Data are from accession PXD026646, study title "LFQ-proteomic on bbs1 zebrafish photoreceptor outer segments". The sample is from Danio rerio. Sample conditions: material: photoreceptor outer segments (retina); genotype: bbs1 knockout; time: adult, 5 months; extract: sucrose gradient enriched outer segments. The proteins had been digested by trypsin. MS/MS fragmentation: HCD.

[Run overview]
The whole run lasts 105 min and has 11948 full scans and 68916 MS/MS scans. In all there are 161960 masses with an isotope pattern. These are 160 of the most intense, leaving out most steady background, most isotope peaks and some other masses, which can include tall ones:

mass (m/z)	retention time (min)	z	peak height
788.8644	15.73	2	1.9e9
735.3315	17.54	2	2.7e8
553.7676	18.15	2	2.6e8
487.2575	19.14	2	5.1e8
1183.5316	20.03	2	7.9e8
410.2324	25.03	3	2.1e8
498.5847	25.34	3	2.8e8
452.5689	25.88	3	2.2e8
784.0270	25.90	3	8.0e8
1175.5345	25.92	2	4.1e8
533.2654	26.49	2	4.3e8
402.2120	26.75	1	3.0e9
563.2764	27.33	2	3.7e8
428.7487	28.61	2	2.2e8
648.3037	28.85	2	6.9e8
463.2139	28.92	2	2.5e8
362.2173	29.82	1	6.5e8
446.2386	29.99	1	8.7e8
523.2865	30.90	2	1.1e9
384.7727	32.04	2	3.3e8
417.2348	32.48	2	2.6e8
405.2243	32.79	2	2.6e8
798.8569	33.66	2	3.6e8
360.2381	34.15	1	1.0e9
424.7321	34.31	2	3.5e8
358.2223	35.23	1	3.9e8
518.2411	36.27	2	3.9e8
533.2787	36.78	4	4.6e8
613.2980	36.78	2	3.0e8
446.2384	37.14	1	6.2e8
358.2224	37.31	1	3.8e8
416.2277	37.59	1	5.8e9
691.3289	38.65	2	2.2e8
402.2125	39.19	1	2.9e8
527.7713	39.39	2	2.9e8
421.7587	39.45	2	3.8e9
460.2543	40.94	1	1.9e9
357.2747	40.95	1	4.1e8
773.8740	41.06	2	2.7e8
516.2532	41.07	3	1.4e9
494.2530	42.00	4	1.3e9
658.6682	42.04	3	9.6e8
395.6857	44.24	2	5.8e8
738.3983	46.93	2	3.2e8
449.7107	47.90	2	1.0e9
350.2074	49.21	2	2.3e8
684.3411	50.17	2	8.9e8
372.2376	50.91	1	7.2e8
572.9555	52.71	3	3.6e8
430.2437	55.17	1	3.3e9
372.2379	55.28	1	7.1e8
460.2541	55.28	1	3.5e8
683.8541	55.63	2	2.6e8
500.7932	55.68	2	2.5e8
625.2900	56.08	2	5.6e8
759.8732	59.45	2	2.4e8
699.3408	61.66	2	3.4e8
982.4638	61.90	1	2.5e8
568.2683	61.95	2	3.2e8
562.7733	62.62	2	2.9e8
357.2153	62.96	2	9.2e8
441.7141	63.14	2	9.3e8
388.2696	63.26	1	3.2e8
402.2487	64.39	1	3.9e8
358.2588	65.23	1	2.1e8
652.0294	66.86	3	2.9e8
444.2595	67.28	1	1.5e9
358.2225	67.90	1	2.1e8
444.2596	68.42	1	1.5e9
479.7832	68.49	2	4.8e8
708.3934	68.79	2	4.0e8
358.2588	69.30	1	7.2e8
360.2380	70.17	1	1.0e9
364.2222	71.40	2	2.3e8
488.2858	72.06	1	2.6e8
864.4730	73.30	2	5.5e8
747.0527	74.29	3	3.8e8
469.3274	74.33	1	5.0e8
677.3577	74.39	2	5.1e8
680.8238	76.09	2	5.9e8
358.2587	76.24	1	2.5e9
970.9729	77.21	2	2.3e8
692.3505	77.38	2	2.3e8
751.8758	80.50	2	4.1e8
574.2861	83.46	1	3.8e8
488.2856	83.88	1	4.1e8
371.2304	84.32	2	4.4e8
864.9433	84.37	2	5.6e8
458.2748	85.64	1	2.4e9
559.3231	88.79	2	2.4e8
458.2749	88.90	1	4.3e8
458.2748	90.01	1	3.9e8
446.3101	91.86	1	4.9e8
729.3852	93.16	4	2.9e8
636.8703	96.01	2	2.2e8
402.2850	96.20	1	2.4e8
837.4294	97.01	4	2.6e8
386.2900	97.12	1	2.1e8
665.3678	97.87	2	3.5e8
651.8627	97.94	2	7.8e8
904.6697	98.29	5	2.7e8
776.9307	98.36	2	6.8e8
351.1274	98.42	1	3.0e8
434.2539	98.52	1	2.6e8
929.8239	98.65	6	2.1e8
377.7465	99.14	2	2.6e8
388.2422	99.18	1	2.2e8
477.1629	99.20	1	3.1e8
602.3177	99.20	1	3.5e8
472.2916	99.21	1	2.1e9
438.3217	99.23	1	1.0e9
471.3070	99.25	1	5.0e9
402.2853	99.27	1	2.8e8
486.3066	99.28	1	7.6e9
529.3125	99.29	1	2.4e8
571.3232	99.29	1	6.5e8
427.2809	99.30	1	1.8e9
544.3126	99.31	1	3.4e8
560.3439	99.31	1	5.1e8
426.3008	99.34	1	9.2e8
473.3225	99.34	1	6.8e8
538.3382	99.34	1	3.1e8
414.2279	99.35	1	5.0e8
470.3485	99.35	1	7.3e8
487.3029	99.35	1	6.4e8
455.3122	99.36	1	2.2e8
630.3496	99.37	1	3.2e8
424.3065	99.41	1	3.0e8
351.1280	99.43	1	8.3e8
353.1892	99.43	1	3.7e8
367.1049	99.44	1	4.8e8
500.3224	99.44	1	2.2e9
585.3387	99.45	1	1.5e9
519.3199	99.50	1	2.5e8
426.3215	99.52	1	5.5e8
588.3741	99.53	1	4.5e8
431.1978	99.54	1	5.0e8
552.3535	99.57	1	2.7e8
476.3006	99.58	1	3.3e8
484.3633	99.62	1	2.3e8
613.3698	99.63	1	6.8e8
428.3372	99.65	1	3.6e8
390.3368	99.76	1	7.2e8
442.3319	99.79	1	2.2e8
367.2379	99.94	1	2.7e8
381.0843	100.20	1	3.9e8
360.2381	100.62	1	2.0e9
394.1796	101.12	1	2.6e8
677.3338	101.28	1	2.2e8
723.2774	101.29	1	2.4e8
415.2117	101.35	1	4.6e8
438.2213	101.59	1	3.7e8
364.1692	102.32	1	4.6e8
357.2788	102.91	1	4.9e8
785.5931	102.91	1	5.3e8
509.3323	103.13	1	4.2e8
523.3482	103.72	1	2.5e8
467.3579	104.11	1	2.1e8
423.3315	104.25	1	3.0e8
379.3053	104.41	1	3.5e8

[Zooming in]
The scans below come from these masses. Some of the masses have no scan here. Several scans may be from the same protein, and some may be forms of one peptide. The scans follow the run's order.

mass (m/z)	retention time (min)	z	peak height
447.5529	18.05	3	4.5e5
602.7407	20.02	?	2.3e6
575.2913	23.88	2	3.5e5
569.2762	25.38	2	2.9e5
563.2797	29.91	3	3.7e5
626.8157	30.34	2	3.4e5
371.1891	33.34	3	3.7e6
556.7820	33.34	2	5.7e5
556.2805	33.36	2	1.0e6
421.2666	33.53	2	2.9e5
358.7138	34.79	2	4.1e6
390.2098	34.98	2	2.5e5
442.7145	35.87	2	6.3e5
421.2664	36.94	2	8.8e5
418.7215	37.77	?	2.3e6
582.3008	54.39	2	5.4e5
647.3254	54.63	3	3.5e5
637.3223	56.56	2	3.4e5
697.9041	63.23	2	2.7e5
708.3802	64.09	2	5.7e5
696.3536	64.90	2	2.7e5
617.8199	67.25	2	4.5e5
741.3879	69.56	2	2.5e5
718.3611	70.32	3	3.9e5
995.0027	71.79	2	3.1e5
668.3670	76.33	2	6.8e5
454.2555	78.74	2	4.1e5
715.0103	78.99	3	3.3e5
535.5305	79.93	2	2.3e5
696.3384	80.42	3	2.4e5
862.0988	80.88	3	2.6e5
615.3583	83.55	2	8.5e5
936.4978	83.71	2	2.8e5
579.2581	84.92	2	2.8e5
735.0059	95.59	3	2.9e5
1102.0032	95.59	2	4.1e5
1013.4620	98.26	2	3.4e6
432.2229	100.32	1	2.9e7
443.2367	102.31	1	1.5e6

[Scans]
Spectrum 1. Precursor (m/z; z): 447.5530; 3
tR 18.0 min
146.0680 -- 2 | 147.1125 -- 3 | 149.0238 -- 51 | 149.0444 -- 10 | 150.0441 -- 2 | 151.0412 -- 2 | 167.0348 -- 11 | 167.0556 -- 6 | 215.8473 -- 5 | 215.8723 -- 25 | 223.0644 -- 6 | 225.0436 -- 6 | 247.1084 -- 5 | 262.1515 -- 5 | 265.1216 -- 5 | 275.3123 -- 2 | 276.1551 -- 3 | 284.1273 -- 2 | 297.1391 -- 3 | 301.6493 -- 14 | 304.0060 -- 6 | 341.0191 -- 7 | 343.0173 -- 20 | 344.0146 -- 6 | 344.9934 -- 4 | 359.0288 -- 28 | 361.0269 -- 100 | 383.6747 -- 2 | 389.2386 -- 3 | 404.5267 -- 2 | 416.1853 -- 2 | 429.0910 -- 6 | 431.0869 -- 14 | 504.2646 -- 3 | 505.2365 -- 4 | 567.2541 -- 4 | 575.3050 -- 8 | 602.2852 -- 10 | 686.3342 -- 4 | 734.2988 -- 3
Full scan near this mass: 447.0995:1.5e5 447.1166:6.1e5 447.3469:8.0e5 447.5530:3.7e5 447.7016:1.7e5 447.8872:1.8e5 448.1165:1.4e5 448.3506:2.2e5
Proposed peptide: AEHTQAQADLEK
Probability: 90%
Assignments:
147.1125	y1 +K
276.1551	y2 +E
389.2386	y3 +L
504.2646	y4 +D
575.3050	y5 +A
567.2541	b5
284.1273	b5²⁺
383.6747	b7²⁺ +AQ
686.3342	y6-NH3

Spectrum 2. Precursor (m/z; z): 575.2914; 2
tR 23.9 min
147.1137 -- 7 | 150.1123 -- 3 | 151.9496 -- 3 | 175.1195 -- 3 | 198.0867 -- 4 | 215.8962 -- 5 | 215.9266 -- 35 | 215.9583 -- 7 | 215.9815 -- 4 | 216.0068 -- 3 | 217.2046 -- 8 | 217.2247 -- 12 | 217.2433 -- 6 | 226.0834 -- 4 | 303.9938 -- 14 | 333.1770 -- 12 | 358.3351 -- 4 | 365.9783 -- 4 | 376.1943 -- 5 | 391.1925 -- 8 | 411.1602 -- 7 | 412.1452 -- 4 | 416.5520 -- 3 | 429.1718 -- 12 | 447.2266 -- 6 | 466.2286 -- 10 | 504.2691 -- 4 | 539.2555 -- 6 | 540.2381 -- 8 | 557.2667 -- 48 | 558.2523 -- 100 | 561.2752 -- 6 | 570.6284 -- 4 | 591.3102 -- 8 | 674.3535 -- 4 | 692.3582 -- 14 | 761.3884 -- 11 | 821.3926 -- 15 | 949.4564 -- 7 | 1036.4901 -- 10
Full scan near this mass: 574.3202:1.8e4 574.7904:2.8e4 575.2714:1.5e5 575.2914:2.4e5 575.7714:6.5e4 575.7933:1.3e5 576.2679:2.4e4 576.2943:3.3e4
Proposed peptide: ISQETSISER
Probability: 99%
Assignments:
175.1195	y1 +R
391.1925	y3 +SE
504.2691	y4 +I
591.3102	y5 +S
692.3582	y6 +T
821.3926	y7 +E
949.4564	y8 +Q
1036.4901	y9 +S
674.3535	y6-H2O
466.2286	y8-H2O²⁺

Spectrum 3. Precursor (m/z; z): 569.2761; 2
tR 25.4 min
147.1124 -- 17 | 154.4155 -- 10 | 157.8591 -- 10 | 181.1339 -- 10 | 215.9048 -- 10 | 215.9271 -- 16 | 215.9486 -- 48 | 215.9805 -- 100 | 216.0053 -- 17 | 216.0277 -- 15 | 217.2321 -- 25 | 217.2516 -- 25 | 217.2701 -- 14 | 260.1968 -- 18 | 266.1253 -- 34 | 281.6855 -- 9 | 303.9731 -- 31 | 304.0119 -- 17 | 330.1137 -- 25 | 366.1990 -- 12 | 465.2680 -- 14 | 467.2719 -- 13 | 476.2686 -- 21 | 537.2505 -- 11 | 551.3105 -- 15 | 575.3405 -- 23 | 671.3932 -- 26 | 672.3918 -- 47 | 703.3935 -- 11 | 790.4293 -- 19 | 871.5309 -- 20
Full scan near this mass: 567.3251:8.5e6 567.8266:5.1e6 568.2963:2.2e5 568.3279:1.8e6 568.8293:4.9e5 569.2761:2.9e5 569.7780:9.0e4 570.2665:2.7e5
Proposed peptide: EAM[+15.9949]SQVSELK
Probability: 99%
Assignments:
147.1124	y1 +K
260.1968	y2 +L
476.2686	y4 +SE
575.3405	y5 +V
703.3935	y6 +Q
790.4293	y7 +S
330.1137	b3-H2O

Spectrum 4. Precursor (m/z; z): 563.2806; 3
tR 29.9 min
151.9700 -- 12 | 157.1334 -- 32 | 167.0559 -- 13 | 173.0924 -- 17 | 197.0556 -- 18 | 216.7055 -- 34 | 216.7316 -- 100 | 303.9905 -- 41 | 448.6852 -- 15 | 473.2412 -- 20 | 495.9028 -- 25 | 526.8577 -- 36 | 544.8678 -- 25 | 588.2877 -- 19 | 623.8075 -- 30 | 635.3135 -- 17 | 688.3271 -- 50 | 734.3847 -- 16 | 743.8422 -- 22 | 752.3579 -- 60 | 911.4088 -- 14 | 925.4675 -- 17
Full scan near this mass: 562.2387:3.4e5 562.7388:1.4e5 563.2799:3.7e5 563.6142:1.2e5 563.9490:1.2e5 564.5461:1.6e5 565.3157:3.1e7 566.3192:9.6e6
Proposed peptide: ALQEATEQRDELER
Probability: 90%
Assignments:
473.2412	y7²⁺
588.2877	y9²⁺ +TE
623.8075	y10²⁺ +A
688.3271	y11²⁺ +E
752.3579	y12²⁺ +Q
743.8422	y12-NH3²⁺
157.1334	a2

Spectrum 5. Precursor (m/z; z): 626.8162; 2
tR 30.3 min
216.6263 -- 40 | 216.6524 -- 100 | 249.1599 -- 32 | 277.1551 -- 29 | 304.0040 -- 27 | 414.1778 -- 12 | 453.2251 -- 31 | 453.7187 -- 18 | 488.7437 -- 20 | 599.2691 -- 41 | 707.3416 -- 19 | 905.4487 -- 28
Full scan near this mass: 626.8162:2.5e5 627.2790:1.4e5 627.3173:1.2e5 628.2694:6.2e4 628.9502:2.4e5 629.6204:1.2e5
Proposed peptide: YIAPTGPTGTM[+15.9949]K
Probability: 90%
Assignments:
707.3416	y7
905.4487	y9 +PT
453.2251	y9²⁺
488.7437	y10²⁺ +A
277.1551	b2 +YI
249.1599	a2

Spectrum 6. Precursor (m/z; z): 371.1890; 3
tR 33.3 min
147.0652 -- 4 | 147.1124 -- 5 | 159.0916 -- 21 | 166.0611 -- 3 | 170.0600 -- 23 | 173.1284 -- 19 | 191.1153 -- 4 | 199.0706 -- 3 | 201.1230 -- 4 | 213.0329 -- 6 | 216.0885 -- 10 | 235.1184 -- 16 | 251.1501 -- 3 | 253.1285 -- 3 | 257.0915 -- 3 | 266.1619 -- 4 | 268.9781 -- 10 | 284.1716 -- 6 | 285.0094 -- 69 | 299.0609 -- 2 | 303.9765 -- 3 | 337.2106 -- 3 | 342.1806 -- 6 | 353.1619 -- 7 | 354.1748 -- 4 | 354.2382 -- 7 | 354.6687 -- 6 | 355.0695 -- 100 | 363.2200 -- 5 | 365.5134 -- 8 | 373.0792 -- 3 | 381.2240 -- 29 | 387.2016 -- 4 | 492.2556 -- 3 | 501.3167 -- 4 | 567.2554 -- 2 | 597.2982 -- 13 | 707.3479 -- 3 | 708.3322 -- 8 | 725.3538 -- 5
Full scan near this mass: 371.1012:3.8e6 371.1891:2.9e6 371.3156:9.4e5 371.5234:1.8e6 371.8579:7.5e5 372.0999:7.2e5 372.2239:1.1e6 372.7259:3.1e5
Proposed peptide: WSLQSEPHK
Probability: 99%
Assignments:
147.1124	y1 +K
284.1716	y2 +H
381.2240	y3 +P
191.1153	y3²⁺
597.2982	y5 +SE
725.3538	y6 +Q
387.2016	b3 +WSL
266.1619	y2-H2O
492.2556	y4-H2O
707.3479	y6-H2O
708.3322	y6-NH3
354.1748	y6-H2O²⁺
354.6687	y6-NH3²⁺
365.5134	parent-NH3³⁺
159.0916	immonium W

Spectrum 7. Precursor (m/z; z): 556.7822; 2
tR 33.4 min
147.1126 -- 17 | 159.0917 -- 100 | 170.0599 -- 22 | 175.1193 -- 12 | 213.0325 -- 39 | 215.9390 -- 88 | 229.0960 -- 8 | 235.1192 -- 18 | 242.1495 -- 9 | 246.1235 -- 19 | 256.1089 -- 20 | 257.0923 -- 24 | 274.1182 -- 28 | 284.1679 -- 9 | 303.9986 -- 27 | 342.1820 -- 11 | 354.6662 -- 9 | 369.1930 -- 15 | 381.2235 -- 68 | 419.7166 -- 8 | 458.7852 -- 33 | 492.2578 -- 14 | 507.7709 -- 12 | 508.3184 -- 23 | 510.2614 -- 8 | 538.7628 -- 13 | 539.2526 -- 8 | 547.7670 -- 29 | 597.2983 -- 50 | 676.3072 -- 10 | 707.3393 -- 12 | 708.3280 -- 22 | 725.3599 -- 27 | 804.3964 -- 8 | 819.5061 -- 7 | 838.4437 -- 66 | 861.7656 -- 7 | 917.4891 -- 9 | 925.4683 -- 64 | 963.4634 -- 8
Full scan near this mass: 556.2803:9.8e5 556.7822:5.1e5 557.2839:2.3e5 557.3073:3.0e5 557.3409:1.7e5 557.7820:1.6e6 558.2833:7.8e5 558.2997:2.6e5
Proposed peptide: WSLQSEPHK picked at isotope +1
Probability: 99%
Assignments:
147.1126	y1 +K
284.1679	y2 +H
381.2235	y3 +P
510.2614	y4 +E
597.2983	y5 +S
725.3599	y6 +Q
838.4437	y7 +L
419.7166	y7²⁺
925.4683	y8 +S
274.1182	b2 +WS
492.2578	y4-H2O
707.3393	y6-H2O
708.3280	y6-NH3
354.6662	y6-NH3²⁺
256.1089	b2-H2O
369.1930	b3-H2O
246.1235	a2
547.7670	parent-NH3²⁺
235.1192	internal PH
242.1495	internal LQ
159.0917	immonium W

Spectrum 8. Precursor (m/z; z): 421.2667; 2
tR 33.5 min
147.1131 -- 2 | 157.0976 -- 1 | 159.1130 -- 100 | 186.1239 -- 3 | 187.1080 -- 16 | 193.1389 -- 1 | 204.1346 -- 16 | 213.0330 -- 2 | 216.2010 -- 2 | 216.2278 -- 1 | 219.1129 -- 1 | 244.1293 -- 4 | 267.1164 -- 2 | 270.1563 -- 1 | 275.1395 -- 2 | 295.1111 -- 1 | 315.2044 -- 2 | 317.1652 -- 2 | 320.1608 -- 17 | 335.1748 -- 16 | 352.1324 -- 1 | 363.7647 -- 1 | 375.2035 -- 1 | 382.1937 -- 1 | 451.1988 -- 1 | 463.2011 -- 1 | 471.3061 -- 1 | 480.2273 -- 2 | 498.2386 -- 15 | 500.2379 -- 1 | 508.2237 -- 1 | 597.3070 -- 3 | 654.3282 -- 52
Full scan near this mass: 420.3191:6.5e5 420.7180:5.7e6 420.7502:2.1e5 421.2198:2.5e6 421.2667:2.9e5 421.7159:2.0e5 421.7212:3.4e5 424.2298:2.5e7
Proposed peptide: VATVAKPR
Probability: 60%
Lower-ranked matches: anything else (confidence 40%)
Assignments:
471.3061	y4
Another precursor seems to contribute: SVGVYMGK, 2+, precursor 420.72. Ions: y1 147.1131, b2 187.1080, y2 204.1346, b3 244.1293, y3 335.1748, y4 498.2386, y5 597.3070, y6 654.3282

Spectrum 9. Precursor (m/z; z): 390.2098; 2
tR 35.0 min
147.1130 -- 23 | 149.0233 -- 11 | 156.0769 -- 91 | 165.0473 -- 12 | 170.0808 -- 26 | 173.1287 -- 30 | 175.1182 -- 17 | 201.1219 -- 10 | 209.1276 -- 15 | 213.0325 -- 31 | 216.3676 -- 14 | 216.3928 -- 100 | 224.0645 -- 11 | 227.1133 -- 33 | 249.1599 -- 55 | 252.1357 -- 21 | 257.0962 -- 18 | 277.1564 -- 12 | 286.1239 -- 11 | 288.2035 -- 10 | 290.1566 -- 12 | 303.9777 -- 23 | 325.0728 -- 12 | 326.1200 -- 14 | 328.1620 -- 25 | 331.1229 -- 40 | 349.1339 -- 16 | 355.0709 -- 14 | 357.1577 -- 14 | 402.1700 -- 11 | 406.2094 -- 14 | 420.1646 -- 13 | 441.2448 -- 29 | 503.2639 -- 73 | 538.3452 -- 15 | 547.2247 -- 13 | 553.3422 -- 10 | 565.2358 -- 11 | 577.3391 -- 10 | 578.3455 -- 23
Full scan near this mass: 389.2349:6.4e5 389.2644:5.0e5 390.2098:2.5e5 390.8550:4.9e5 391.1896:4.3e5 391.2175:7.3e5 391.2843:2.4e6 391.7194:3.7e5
Proposed peptide: YLPGMAK
Probability: 80%
Lower-ranked matches: anything else (confidence 20%)
Assignments:
147.1130	y1 +K
406.2094	y4 +GMA
503.2639	y5 +P
252.1357	y5²⁺
277.1564	b2 +YL
201.1219	y2-NH3
249.1599	a2
286.1239	internal PGM
357.1577	internal PGMA

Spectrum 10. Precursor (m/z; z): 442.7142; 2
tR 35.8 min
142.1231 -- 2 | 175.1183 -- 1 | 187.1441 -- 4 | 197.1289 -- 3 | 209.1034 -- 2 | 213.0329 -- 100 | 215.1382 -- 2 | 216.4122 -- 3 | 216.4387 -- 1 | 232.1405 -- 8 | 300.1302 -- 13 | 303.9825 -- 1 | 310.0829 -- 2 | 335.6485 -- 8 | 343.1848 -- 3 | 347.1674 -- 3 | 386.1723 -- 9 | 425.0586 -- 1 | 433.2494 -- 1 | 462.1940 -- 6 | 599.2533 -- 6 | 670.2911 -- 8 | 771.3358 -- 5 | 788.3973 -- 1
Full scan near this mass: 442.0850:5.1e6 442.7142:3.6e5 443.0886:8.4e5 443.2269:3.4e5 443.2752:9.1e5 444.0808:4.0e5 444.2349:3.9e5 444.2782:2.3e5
Proposed peptide: ITAHDDGR
Probability: 99%
Assignments:
175.1183	y1 +R
232.1405	y2 +G
347.1674	y3 +D
462.1940	y4 +D
599.2533	y5 +H
300.1302	y5²⁺
670.2911	y6 +A
335.6485	y6²⁺
771.3358	y7 +T
386.1723	y7²⁺
215.1382	b2 +IT
197.1289	b2-H2O
187.1441	a2

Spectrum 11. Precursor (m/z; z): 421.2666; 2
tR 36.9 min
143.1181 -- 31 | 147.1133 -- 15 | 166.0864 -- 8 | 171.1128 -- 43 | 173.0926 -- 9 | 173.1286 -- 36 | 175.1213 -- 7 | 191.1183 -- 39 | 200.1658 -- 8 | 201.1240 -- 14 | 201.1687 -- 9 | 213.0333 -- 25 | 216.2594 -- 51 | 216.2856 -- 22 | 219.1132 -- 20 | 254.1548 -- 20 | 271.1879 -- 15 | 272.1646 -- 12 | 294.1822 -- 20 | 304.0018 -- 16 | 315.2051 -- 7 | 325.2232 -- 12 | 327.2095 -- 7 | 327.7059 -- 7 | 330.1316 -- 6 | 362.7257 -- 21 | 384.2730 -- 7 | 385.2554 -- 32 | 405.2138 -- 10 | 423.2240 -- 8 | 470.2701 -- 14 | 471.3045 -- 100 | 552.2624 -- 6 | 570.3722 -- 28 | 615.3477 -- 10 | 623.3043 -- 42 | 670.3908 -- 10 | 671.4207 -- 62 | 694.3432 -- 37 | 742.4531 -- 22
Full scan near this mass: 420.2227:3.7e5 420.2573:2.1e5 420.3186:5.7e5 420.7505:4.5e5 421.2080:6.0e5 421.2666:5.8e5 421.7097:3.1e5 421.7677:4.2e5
Proposed peptide: VATVAKPR
Probability: 99%
Assignments:
175.1213	y1 +R
471.3045	y4 +AKP
671.4207	y6 +TV
742.4531	y7 +A
171.1128	b2 +VA
272.1646	b3 +T
570.3722	b6 +VAK
327.2095	y6-H2O²⁺
327.7059	y6-NH3²⁺
362.7257	y7-H2O²⁺
254.1548	b3-H2O
143.1181	a2
173.0926	internal AT
173.1286	internal TV-CO
201.1240	internal TV

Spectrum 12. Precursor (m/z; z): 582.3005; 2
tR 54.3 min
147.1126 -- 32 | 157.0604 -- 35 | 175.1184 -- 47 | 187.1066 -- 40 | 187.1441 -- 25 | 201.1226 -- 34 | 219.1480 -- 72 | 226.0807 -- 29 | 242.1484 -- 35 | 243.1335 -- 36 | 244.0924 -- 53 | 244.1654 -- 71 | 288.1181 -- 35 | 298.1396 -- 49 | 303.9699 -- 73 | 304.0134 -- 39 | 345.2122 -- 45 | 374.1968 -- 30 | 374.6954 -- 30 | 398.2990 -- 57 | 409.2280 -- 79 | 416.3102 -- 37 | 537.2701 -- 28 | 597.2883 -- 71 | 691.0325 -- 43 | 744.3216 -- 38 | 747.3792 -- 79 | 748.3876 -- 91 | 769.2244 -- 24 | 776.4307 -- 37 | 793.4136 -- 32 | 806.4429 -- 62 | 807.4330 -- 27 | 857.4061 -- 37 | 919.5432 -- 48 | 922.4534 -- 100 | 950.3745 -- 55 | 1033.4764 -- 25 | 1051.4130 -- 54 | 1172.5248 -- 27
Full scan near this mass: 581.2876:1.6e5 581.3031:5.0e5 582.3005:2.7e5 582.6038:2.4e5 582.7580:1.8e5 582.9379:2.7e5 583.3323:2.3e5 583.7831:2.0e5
Proposed peptide: LQDDSFLTPK
Probability: 99%
Assignments:
147.1126	y1 +K
244.1654	y2 +P
345.2122	y3 +T
807.4330	y7
922.4534	y8 +D
242.1484	b2 +LQ
1033.4764	y9-NH3

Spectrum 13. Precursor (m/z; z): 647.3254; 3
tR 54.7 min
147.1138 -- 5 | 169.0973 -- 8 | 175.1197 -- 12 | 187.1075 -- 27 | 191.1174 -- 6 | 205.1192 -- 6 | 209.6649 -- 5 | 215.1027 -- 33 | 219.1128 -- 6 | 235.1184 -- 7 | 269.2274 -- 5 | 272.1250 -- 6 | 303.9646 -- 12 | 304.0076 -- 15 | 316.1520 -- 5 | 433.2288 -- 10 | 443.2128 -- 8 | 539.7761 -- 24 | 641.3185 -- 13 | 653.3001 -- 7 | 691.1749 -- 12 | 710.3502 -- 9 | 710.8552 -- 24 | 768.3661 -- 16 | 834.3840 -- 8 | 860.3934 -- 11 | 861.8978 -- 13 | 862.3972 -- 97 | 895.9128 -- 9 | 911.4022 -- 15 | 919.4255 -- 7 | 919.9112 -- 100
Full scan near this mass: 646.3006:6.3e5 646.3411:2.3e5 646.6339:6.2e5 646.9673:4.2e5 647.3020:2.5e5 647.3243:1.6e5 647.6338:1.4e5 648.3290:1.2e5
Proposed peptide: no confident match

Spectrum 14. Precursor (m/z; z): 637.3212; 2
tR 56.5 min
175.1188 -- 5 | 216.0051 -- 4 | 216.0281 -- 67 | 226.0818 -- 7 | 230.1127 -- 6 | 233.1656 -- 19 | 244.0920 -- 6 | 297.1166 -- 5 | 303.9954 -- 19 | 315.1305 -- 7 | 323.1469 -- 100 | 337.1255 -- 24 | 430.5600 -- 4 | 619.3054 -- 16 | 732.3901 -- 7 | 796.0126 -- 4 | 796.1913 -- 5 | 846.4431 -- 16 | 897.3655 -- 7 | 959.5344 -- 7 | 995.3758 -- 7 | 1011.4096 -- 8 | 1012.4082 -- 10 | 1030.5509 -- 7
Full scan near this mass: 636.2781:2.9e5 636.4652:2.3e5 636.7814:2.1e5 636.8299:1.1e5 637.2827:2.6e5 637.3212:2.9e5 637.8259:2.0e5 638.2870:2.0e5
Proposed peptide: ENALNIVTDER
Probability: 85%
Lower-ranked matches: ENALNIVTEDR (confidence 5%)
Assignments for the first candidate:
175.1188	y1 +R
619.3054	y5
732.3901	y6 +I
846.4431	y7 +N
959.5344	y8 +L
1030.5509	y9 +A
244.0920	b2 +EN
315.1305	b3 +A
226.0818	b2-H2O
297.1166	b3-H2O

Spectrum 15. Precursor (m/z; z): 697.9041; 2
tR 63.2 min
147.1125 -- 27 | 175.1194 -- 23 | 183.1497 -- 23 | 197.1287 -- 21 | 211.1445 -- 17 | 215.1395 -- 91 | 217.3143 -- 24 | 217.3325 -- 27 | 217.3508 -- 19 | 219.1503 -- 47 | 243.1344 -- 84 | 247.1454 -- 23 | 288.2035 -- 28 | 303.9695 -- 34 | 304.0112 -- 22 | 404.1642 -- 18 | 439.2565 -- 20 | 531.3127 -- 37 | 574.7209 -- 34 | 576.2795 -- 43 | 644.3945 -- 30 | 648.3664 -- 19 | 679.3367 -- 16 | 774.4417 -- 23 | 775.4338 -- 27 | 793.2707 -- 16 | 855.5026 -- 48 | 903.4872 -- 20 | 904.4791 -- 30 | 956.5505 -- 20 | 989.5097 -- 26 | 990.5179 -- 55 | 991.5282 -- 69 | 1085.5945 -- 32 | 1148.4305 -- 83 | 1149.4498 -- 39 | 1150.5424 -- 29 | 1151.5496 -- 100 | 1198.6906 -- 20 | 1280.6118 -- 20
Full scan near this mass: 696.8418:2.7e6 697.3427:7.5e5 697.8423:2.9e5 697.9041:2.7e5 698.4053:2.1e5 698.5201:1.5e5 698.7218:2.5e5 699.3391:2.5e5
Proposed peptide: VPIETPTQQLIR
Probability: 99%
Assignments:
175.1194	y1 +R
288.2035	y2 +I
855.5026	y7
956.5505	y8 +T
1085.5945	y9 +E
1198.6906	y10 +I
648.3664	y11²⁺ +P
197.1287	b2 +VP
439.2565	b4 +IE

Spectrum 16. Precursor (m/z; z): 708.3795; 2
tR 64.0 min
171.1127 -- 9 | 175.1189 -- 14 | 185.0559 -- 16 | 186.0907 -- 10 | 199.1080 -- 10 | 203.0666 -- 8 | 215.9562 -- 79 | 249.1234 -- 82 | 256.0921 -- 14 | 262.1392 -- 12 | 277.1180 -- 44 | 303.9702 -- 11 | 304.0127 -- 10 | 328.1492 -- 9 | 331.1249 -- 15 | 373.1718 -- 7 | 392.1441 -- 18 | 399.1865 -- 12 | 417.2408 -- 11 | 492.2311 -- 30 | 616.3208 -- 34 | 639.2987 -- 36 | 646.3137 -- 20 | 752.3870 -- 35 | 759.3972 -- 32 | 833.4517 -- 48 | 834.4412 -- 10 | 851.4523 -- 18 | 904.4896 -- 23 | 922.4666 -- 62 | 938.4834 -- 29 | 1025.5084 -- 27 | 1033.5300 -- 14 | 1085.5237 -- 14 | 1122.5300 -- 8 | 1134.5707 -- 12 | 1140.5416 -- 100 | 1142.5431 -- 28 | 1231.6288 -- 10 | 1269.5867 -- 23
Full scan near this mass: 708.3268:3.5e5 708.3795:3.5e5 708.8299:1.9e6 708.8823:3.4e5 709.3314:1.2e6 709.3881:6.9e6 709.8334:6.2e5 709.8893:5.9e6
Proposed peptide: IAPTEAPLDVYAR
Probability: 95%
Assignments:
175.1189	y1 +R
833.4517	y7
904.4896	y8 +A
1033.5300	y9 +E
1134.5707	y10 +T
1231.6288	y11 +P
616.3208	y11²⁺
Another precursor seems to contribute: FEDSSVLFTEDK, 2+, precursor 708.83. Ions: y2 262.1392, b2 277.1180, b3 392.1441, y4 492.2311, y5 639.2987, y6 752.3870, y7 851.4523, y8 938.4834, y9 1025.5084, y10 1140.5416, y11 1269.5867

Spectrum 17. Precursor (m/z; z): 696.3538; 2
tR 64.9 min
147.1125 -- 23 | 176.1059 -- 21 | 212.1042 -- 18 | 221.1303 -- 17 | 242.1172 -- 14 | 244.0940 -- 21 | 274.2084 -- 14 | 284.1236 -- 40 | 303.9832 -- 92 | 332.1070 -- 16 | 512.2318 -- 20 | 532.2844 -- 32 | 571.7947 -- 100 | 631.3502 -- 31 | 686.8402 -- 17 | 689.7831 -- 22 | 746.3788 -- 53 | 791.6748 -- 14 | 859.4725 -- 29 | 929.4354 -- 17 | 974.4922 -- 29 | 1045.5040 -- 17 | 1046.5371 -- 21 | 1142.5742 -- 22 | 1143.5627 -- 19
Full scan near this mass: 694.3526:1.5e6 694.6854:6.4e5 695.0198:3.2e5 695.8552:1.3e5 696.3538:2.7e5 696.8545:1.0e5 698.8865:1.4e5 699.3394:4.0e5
Proposed peptide: FTPADLDVSVNGR picked at isotope +1
Probability: 99%
Assignments:
532.2844	y5
631.3502	y6 +V
746.3788	y7 +D
859.4725	y8 +L
974.4922	y9 +D
1142.5742	y11 +PA
571.7947	y11²⁺
1045.5040	b10
221.1303	a2
686.8402	parent-H2O²⁺
284.1236	internal PAD
512.2318	internal PADLD

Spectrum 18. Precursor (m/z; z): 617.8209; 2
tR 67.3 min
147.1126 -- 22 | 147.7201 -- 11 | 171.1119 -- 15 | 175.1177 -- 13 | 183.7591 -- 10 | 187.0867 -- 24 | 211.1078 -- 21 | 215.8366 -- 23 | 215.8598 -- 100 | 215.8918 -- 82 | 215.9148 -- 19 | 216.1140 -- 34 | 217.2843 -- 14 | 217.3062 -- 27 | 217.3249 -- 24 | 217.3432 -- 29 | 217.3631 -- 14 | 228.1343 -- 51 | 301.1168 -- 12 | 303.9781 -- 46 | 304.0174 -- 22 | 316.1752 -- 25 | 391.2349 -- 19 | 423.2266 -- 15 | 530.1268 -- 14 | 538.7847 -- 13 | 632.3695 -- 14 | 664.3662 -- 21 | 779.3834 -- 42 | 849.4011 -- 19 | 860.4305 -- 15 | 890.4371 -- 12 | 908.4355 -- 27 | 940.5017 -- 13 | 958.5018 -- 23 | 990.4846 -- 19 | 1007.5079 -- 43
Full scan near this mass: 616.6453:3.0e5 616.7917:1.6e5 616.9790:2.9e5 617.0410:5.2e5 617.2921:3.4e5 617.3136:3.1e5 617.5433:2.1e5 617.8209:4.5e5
Proposed peptide: LNVEDLQFEK
Probability: 99%
Assignments:
147.1126	y1 +K
423.2266	y3 +FE
664.3662	y5 +LQ
908.4355	y7 +ED
1007.5079	y8 +V
228.1343	b2 +LN
990.4846	y8-NH3
211.1078	b2-NH3

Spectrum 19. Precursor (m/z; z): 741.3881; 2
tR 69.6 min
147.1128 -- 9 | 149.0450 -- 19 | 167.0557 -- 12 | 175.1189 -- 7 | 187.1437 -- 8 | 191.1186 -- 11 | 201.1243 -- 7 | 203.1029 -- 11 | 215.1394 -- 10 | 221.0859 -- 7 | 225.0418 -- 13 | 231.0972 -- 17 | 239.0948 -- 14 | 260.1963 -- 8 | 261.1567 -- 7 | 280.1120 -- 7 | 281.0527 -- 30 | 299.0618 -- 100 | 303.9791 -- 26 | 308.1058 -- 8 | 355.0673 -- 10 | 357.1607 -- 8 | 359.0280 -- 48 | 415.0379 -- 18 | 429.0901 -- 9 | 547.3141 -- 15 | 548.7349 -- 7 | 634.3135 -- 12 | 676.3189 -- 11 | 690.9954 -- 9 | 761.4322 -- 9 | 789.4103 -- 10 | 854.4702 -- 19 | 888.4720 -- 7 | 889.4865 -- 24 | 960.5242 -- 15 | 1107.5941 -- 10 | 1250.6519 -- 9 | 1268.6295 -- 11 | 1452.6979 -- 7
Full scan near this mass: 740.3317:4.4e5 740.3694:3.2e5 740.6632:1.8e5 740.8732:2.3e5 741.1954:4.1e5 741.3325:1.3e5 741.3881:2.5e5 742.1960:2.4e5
Proposed peptide: ITC[+57.0215]FAQTISIAEK
Probability: 99%
Assignments:
147.1128	y1 +K
547.3141	y5
761.4322	y7 +TI
889.4865	y8 +Q
960.5242	y9 +A
1107.5941	y10 +F
634.3135	y11²⁺ +C[+57.0215]
215.1394	b2 +IT
676.3189	y12-NH3²⁺
357.1607	b3-H2O
187.1437	a2

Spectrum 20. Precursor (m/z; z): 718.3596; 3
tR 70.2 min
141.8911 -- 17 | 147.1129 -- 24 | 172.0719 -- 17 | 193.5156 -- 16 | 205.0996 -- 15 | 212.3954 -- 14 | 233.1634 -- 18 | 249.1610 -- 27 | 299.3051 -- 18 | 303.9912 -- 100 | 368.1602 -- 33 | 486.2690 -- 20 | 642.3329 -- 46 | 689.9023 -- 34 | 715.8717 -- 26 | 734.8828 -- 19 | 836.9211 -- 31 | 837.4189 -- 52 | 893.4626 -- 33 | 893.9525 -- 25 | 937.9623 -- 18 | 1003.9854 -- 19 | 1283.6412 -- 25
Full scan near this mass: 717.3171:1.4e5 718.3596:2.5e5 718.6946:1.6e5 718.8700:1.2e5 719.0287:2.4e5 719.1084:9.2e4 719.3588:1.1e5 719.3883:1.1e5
Proposed peptide: FGYLNQFPTDEREPVNVK
Probability: 90%
Assignments:
147.1129	y1 +K
642.3329	y11²⁺
715.8717	y12²⁺ +F
836.9211	y14²⁺ +NQ
893.4626	y15²⁺ +L
205.0996	b2 +FG
368.1602	b3 +Y
1003.9854	b17²⁺
837.4189	y14²⁺ isotope

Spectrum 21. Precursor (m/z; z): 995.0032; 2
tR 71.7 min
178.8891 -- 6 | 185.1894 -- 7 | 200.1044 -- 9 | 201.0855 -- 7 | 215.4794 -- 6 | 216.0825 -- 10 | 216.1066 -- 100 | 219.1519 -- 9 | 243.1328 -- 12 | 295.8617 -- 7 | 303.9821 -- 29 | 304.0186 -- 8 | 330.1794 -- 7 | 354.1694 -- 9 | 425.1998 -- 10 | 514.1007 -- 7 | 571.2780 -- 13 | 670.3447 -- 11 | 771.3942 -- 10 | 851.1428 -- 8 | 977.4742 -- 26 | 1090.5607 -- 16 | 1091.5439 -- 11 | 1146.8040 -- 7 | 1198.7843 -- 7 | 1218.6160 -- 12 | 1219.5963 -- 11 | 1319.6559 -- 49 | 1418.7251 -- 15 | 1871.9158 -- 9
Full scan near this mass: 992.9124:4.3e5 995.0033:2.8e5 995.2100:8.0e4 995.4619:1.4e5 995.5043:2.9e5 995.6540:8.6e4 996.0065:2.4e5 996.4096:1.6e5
Proposed peptide: ELEAQVTQLNEQMNTLK
Probability: 90%
Assignments:
977.4742	y8
1090.5607	y9 +L
1218.6160	y10 +Q
1319.6559	y11 +T
1418.7251	y12 +V
243.1328	b2 +EL
571.2780	b5 +EAQ
670.3447	b6 +V
771.3942	b7 +T
354.1694	b3-H2O
425.1998	b4-H2O
200.1044	internal AQ
201.0855	internal EA

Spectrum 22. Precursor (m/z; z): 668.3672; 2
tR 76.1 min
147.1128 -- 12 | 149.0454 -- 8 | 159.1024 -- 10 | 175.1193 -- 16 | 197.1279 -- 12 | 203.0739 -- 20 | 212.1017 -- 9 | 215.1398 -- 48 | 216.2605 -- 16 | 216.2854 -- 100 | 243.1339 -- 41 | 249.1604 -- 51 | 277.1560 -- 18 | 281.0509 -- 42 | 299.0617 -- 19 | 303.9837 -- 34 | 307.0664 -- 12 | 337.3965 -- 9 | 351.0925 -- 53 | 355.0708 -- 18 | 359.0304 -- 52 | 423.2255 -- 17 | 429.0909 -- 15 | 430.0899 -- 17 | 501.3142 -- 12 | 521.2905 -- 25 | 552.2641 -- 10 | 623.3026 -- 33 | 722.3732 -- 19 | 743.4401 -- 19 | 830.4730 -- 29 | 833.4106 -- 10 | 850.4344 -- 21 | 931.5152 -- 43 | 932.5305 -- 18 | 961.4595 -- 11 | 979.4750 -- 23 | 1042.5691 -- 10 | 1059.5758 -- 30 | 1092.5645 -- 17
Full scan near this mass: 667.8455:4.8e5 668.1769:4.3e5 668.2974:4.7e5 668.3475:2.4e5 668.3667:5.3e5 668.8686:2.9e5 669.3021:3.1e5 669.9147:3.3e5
Proposed peptide: YLQTSLENVLR
Probability: 99%
Assignments:
175.1193	y1 +R
501.3142	y4 +NVL
743.4401	y6 +LE
830.4730	y7 +S
931.5152	y8 +T
1059.5758	y9 +Q
277.1560	b2 +YL
1042.5691	y9-NH3
521.2905	y9-H2O²⁺
249.1604	a2

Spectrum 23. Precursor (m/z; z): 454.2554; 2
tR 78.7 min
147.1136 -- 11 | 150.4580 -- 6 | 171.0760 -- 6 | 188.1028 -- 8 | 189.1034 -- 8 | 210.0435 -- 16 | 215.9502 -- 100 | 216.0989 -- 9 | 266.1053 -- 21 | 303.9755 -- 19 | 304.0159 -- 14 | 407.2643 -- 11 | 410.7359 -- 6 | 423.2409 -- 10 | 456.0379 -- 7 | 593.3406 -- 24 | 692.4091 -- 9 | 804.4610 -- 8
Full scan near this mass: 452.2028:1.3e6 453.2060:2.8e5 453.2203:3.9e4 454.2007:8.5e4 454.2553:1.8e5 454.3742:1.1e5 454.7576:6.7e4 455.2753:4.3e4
Proposed peptide: NTVWFLK
Probability: 85%
Lower-ranked matches: anything else (confidence 15%)
Assignments:
147.1136	y1 +K
407.2643	y3 +FL
593.3406	y4 +W
692.4091	y5 +V
216.0989	b2 +NT
188.1028	a2

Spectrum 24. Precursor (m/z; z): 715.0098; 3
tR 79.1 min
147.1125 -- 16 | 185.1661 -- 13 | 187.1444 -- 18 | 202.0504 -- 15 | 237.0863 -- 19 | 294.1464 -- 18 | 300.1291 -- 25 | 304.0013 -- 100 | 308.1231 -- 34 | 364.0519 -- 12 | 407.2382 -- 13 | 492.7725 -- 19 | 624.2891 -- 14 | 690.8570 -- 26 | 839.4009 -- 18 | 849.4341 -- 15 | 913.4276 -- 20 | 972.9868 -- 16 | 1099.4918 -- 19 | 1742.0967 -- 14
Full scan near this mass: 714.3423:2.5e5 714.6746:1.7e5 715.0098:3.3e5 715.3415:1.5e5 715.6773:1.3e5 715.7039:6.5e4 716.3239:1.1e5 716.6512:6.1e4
Proposed peptide: NGQLAATIDSAGETEEFLM[+15.9949]K picked at isotope +2
Probability: 90%
Assignments:
147.1125	y1 +K
294.1464	y2 +M[+15.9949]
913.4276	y7
1099.4918	y9 +GE
300.1291	b3 +NGQ
849.4341	y7-CH4SO

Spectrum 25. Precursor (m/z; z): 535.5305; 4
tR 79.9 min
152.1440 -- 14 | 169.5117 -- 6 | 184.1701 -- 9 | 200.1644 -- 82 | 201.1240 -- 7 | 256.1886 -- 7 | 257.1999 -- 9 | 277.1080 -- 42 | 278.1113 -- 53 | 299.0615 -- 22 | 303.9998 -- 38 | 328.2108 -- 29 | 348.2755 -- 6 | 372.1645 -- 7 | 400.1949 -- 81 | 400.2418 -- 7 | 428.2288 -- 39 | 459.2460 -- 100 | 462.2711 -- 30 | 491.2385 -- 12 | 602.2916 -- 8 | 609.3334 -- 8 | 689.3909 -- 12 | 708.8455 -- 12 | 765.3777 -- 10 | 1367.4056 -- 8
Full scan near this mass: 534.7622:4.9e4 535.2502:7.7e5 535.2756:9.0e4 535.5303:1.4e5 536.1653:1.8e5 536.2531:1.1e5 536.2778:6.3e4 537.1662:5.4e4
Proposed peptide: WSVHIAM[+15.9949]HPQVNIFSVTR picked at isotope +1
Probability: 60%
Lower-ranked matches: anything else (confidence 40%)
Assignments:
462.2711	y4
609.3334	y5 +F
602.2916	b10²⁺
708.8455	b12²⁺ +VN
765.3777	b13²⁺ +I

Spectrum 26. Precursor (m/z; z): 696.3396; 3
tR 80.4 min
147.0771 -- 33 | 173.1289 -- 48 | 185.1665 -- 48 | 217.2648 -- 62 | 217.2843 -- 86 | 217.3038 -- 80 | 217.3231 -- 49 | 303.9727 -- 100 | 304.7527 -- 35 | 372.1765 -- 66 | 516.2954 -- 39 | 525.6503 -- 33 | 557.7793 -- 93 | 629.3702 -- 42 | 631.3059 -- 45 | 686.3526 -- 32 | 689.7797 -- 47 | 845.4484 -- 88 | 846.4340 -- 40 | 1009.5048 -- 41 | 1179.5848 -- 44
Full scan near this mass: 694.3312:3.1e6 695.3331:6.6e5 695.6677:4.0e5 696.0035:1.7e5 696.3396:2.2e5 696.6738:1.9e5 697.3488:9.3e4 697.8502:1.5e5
Proposed peptide: HAAYTQAFSTYTDLLNNR picked at isotope +1
Probability: 60%
Lower-ranked matches: anything else (confidence 40%)
Assignments:
516.2954	y4
629.3702	y5 +L
845.4484	y7 +TD
372.1765	b7²⁺
1179.5848	y10-NH3

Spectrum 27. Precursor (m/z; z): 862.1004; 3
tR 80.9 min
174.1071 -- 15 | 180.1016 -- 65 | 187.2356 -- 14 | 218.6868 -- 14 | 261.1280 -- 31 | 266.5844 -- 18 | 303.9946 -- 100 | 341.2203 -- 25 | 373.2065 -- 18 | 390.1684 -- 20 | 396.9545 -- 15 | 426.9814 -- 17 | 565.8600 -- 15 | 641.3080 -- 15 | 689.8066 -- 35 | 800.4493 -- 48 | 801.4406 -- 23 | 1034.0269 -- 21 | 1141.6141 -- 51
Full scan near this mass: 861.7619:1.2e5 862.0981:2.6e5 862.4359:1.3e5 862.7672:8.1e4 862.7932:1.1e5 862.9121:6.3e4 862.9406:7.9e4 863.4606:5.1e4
Proposed peptide: LM[+15.9949]EQPDEHFSLVGGNLVITNPEK picked at isotope +1
Probability: 60%
Lower-ranked matches: anything else (confidence 40%)
Assignments:
373.2065	y3 +PEK
800.4493	y7
1141.6141	y11
261.1280	b2 +LM[+15.9949]
390.1684	b3 +E

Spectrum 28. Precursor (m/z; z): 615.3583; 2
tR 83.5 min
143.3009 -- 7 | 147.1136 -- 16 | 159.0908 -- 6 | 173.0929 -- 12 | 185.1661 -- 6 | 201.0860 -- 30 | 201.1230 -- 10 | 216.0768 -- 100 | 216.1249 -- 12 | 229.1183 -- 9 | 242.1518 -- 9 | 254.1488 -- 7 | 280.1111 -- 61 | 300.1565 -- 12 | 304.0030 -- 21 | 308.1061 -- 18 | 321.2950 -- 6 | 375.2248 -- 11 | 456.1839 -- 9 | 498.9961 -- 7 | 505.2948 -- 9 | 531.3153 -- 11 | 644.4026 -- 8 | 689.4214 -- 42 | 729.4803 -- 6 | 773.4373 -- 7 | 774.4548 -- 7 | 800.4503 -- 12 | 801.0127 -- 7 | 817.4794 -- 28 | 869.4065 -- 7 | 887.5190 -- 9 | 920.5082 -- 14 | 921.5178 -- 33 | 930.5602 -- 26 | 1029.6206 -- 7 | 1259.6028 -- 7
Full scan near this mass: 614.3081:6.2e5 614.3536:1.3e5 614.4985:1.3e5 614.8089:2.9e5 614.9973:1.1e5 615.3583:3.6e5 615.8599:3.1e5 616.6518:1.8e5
Proposed peptide: EAVLQALASTVK
Probability: 99%
Assignments:
147.1136	y1 +K
505.2948	y5
689.4214	y7 +AL
817.4794	y8 +Q
930.5602	y9 +L
1029.6206	y10 +V
201.0860	b2 +EA
300.1565	b3 +V
800.4503	y8-NH3
173.0929	a2

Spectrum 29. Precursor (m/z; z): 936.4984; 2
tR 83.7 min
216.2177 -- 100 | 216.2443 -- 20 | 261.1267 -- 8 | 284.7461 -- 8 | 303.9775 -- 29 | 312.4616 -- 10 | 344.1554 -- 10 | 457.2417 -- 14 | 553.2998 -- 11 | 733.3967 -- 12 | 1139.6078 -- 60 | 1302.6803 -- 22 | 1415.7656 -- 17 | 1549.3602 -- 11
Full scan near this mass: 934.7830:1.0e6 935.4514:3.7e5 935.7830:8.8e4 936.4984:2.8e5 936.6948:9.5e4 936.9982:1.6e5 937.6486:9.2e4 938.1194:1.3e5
Proposed peptide: NTAGLLYPSEAPELQIR
Probability: 90%
Assignments:
1139.6078	y10
1302.6803	y11 +Y
1415.7656	y12 +L
344.1554	b4
457.2417	b5 +L
733.3967	b7 +LY
553.2998	b6-NH3
261.1267	internal YP

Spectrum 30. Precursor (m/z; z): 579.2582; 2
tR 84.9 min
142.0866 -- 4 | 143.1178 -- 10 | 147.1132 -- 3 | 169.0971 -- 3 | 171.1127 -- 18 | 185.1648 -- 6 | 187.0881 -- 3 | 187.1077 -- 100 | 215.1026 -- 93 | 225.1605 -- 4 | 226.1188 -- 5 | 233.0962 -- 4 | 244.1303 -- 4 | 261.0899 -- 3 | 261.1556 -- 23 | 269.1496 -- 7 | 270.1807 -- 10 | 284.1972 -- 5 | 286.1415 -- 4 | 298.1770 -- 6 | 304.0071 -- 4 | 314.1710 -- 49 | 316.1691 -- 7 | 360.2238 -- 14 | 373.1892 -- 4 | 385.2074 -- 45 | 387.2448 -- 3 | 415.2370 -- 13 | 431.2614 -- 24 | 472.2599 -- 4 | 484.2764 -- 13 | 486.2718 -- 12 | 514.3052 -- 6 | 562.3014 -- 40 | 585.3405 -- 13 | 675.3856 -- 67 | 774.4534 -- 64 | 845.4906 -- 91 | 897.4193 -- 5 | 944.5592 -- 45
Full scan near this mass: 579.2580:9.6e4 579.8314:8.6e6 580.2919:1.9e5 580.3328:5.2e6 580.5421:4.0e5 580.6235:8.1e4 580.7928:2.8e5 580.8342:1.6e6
Proposed peptide: MEGFWSSWK
Probability: 90%
Assignments:
147.1132	y1 +K
897.4193	y7
261.0899	b2 +ME
316.1691	y2-NH3
233.0962	a2
Another precursor seems to contribute: DVVAVIMAVNK, 2+, precursor 579.83. Ions: b2 215.1026, y2 261.1556, b3 314.1710, y3 360.2238, b4 385.2074, y4 431.2614, b5 484.2764, y5 562.3014, y6 675.3856, y7 774.4534, y8 845.4906, y9 944.5592

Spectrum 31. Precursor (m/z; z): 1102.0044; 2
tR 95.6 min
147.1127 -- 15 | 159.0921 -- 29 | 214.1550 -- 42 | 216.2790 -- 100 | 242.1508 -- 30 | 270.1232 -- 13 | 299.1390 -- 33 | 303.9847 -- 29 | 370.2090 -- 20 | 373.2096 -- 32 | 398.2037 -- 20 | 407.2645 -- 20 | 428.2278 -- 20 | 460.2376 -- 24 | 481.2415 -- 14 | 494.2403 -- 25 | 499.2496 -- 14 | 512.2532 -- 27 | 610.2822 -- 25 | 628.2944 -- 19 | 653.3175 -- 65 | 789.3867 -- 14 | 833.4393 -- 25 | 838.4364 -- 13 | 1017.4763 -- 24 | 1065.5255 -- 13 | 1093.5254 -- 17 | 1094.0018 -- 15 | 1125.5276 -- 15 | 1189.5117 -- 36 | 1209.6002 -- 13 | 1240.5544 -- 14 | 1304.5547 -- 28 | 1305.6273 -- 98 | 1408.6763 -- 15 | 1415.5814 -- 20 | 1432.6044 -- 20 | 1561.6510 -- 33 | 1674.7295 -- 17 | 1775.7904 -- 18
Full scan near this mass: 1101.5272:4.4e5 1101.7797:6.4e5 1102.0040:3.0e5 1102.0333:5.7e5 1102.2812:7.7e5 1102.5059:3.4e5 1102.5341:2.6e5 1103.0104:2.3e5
Proposed peptide: QIWTLEQDGDDSNM[+15.9949]FFLK
Probability: 99%
Assignments:
147.1127	y1 +K
407.2645	y3 +FL
1017.4763	y8
1189.5117	y10 +GD
1304.5547	y11 +D
1432.6044	y12 +Q
1561.6510	y13 +E
1674.7295	y14 +L
1775.7904	y15 +T
242.1508	b2 +QI
428.2278	b3 +W
1125.5276	y10-CH4SO
1240.5544	y11-CH4SO
1415.5814	y12-NH3
512.2532	b4-NH3
214.1550	a2
159.0921	immonium W

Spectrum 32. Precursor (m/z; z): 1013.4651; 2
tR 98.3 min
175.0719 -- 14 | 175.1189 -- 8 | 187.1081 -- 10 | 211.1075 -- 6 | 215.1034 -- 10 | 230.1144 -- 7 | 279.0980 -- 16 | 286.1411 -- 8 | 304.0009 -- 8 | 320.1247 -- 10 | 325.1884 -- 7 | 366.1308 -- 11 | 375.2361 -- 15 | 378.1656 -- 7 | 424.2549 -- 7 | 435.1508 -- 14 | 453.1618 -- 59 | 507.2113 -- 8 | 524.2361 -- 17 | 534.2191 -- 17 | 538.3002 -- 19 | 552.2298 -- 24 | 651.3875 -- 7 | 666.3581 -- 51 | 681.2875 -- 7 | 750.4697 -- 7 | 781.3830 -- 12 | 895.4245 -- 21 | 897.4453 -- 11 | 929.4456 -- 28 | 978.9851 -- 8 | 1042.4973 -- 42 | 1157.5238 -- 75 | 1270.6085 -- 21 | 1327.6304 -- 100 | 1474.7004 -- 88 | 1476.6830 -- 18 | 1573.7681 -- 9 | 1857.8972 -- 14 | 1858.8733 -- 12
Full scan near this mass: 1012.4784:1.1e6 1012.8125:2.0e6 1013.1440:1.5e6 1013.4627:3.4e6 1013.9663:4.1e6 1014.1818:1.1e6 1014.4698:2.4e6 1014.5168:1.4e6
Proposed peptide: SSYDVFGLDFNDGAYSLR
Probability: 99%
Assignments:
175.1189	y1 +R
375.2361	y3 +SL
538.3002	y4 +Y
666.3581	y6 +GA
781.3830	y7 +D
895.4245	y8 +N
1042.4973	y9 +F
1157.5238	y10 +D
1270.6085	y11 +L
1327.6304	y12 +G
1474.7004	y13 +F
1573.7681	y14 +V
175.0719	b2 +SS
453.1618	b4 +YD
552.2298	b5 +V
320.1247	b3-H2O
435.1508	b4-H2O
534.2191	b5-H2O
681.2875	b6-H2O
524.2361	a5
187.1081	internal DV-CO
215.1034	internal DV
279.0980	internal YD
286.1411	internal GLD
366.1308	internal SYD
378.1656	internal YDV

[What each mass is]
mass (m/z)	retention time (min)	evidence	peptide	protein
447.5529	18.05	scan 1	AEHTQAQADLEK	tsga10
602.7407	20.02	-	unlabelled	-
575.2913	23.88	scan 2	ISQETSISER	tsga10
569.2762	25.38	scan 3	EAM[+15.9949]SQVSELK	myh14
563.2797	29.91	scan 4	ALQEATEQRDELER	myh14
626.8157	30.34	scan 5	YIAPTGPTGTM[+15.9949]K	a variant or close relative of fscn1a
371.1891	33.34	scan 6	WSLQSEPHK	fscn1a
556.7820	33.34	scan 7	WSLQSEPHK picked at isotope +1	fscn1a
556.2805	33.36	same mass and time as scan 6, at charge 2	WSLQSEPHK	fscn1a
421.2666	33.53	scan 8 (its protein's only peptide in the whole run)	VATVAKPR (uncertain)	il12rb2, if the peptide is right (rests on one peptide)
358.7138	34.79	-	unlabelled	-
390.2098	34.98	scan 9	YLPGMAK (uncertain)	srm, if the peptide is right
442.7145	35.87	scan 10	ITAHDDGR	fscn1a
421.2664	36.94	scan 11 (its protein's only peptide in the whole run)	VATVAKPR	il12rb2 (rests on one peptide)
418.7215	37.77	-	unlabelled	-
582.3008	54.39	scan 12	LQDDSFLTPK	ptcd3
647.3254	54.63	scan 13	unlabelled	-
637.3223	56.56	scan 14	ENALNIVTDER	-
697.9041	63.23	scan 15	VPIETPTQQLIR	myo10l3
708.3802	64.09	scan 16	IAPTEAPLDVYAR	cntn1b
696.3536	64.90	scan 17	FTPADLDVSVNGR picked at isotope +1	dhrs12
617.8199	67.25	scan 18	LNVEDLQFEK	dhrs12
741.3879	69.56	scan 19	ITC[+57.0215]FAQTISIAEK	fscn1a
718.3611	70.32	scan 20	FGYLNQFPTDEREPVNVK	cntn1b
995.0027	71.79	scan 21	ELEAQVTQLNEQMNTLK	mapre2
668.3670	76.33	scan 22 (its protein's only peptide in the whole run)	YLQTSLENVLR	prph2la (rests on one peptide)
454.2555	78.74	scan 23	NTVWFLK	dhrs12
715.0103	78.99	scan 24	NGQLAATIDSAGETEEFLM[+15.9949]K picked at isotope +2	fscn1a
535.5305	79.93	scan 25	WSVHIAM[+15.9949]HPQVNIFSVTR picked at isotope +1 (uncertain)	fscn1a, if the peptide is right
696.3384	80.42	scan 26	HAAYTQAFSTYTDLLNNR picked at isotope +1 (uncertain)	ptcd3, if the peptide is right
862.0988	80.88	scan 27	LM[+15.9949]EQPDEHFSLVGGNLVITNPEK picked at isotope +1 (uncertain)	cntn1b, if the peptide is right
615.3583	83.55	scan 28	EAVLQALASTVK	ptcd3
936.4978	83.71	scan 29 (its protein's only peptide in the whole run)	NTAGLLYPSEAPELQIR	trappc8 (rests on one peptide)
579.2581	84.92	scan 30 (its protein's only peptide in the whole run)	MEGFWSSWK	rtn1b (rests on one peptide)
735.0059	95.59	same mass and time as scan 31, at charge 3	QIWTLEQDGDDSNM[+15.9949]FFLK	fscn1a
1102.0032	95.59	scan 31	QIWTLEQDGDDSNM[+15.9949]FFLK	fscn1a
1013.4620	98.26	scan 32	SSYDVFGLDFNDGAYSLR	fscn1a
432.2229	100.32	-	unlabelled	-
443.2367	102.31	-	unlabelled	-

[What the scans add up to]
- Scans 1 and 2: 2 peptides of Testis-specific gene 10 protein isoform X1 (tsga10, A0A8M2B704). These scans cover residues 141-150 and 519-530 of its 717 residues.
- Scans 3 and 4: 2 peptides of Uncharacterized protein myh14 isoform X1 (myh14, A0A8M2B482). These scans cover residues 1175-1184 and 1551-1564 of its 2060 residues.
- Scans 5, 6, 7, 10, 19, 24, 31 and 32: 7 peptides of Fascin (fscn1a, Q08C47) or of its close relatives. Scan 25 may belong here too.
- Scans 12 and 28: 2 peptides of Small ribosomal subunit protein mS39 (ptcd3, Q32LU7). These scans cover residues 58-69 and 79-88 of its 667 residues. Scan 26 may belong here too.
- Scans 16 and 20: 2 peptides of Contactin 1b precursor (cntn1b, Q597F7). These scans cover residues 136-153 and 812-824 of its 1031 residues. Scan 27 may belong here too.
- Scans 17, 18 and 23: 3 peptides of Dehydrogenase/reductase SDR family member 12 (dhrs12, Q0D284). These scans cover residues 6-12, 29-41 and 183-192 of its 318 residues.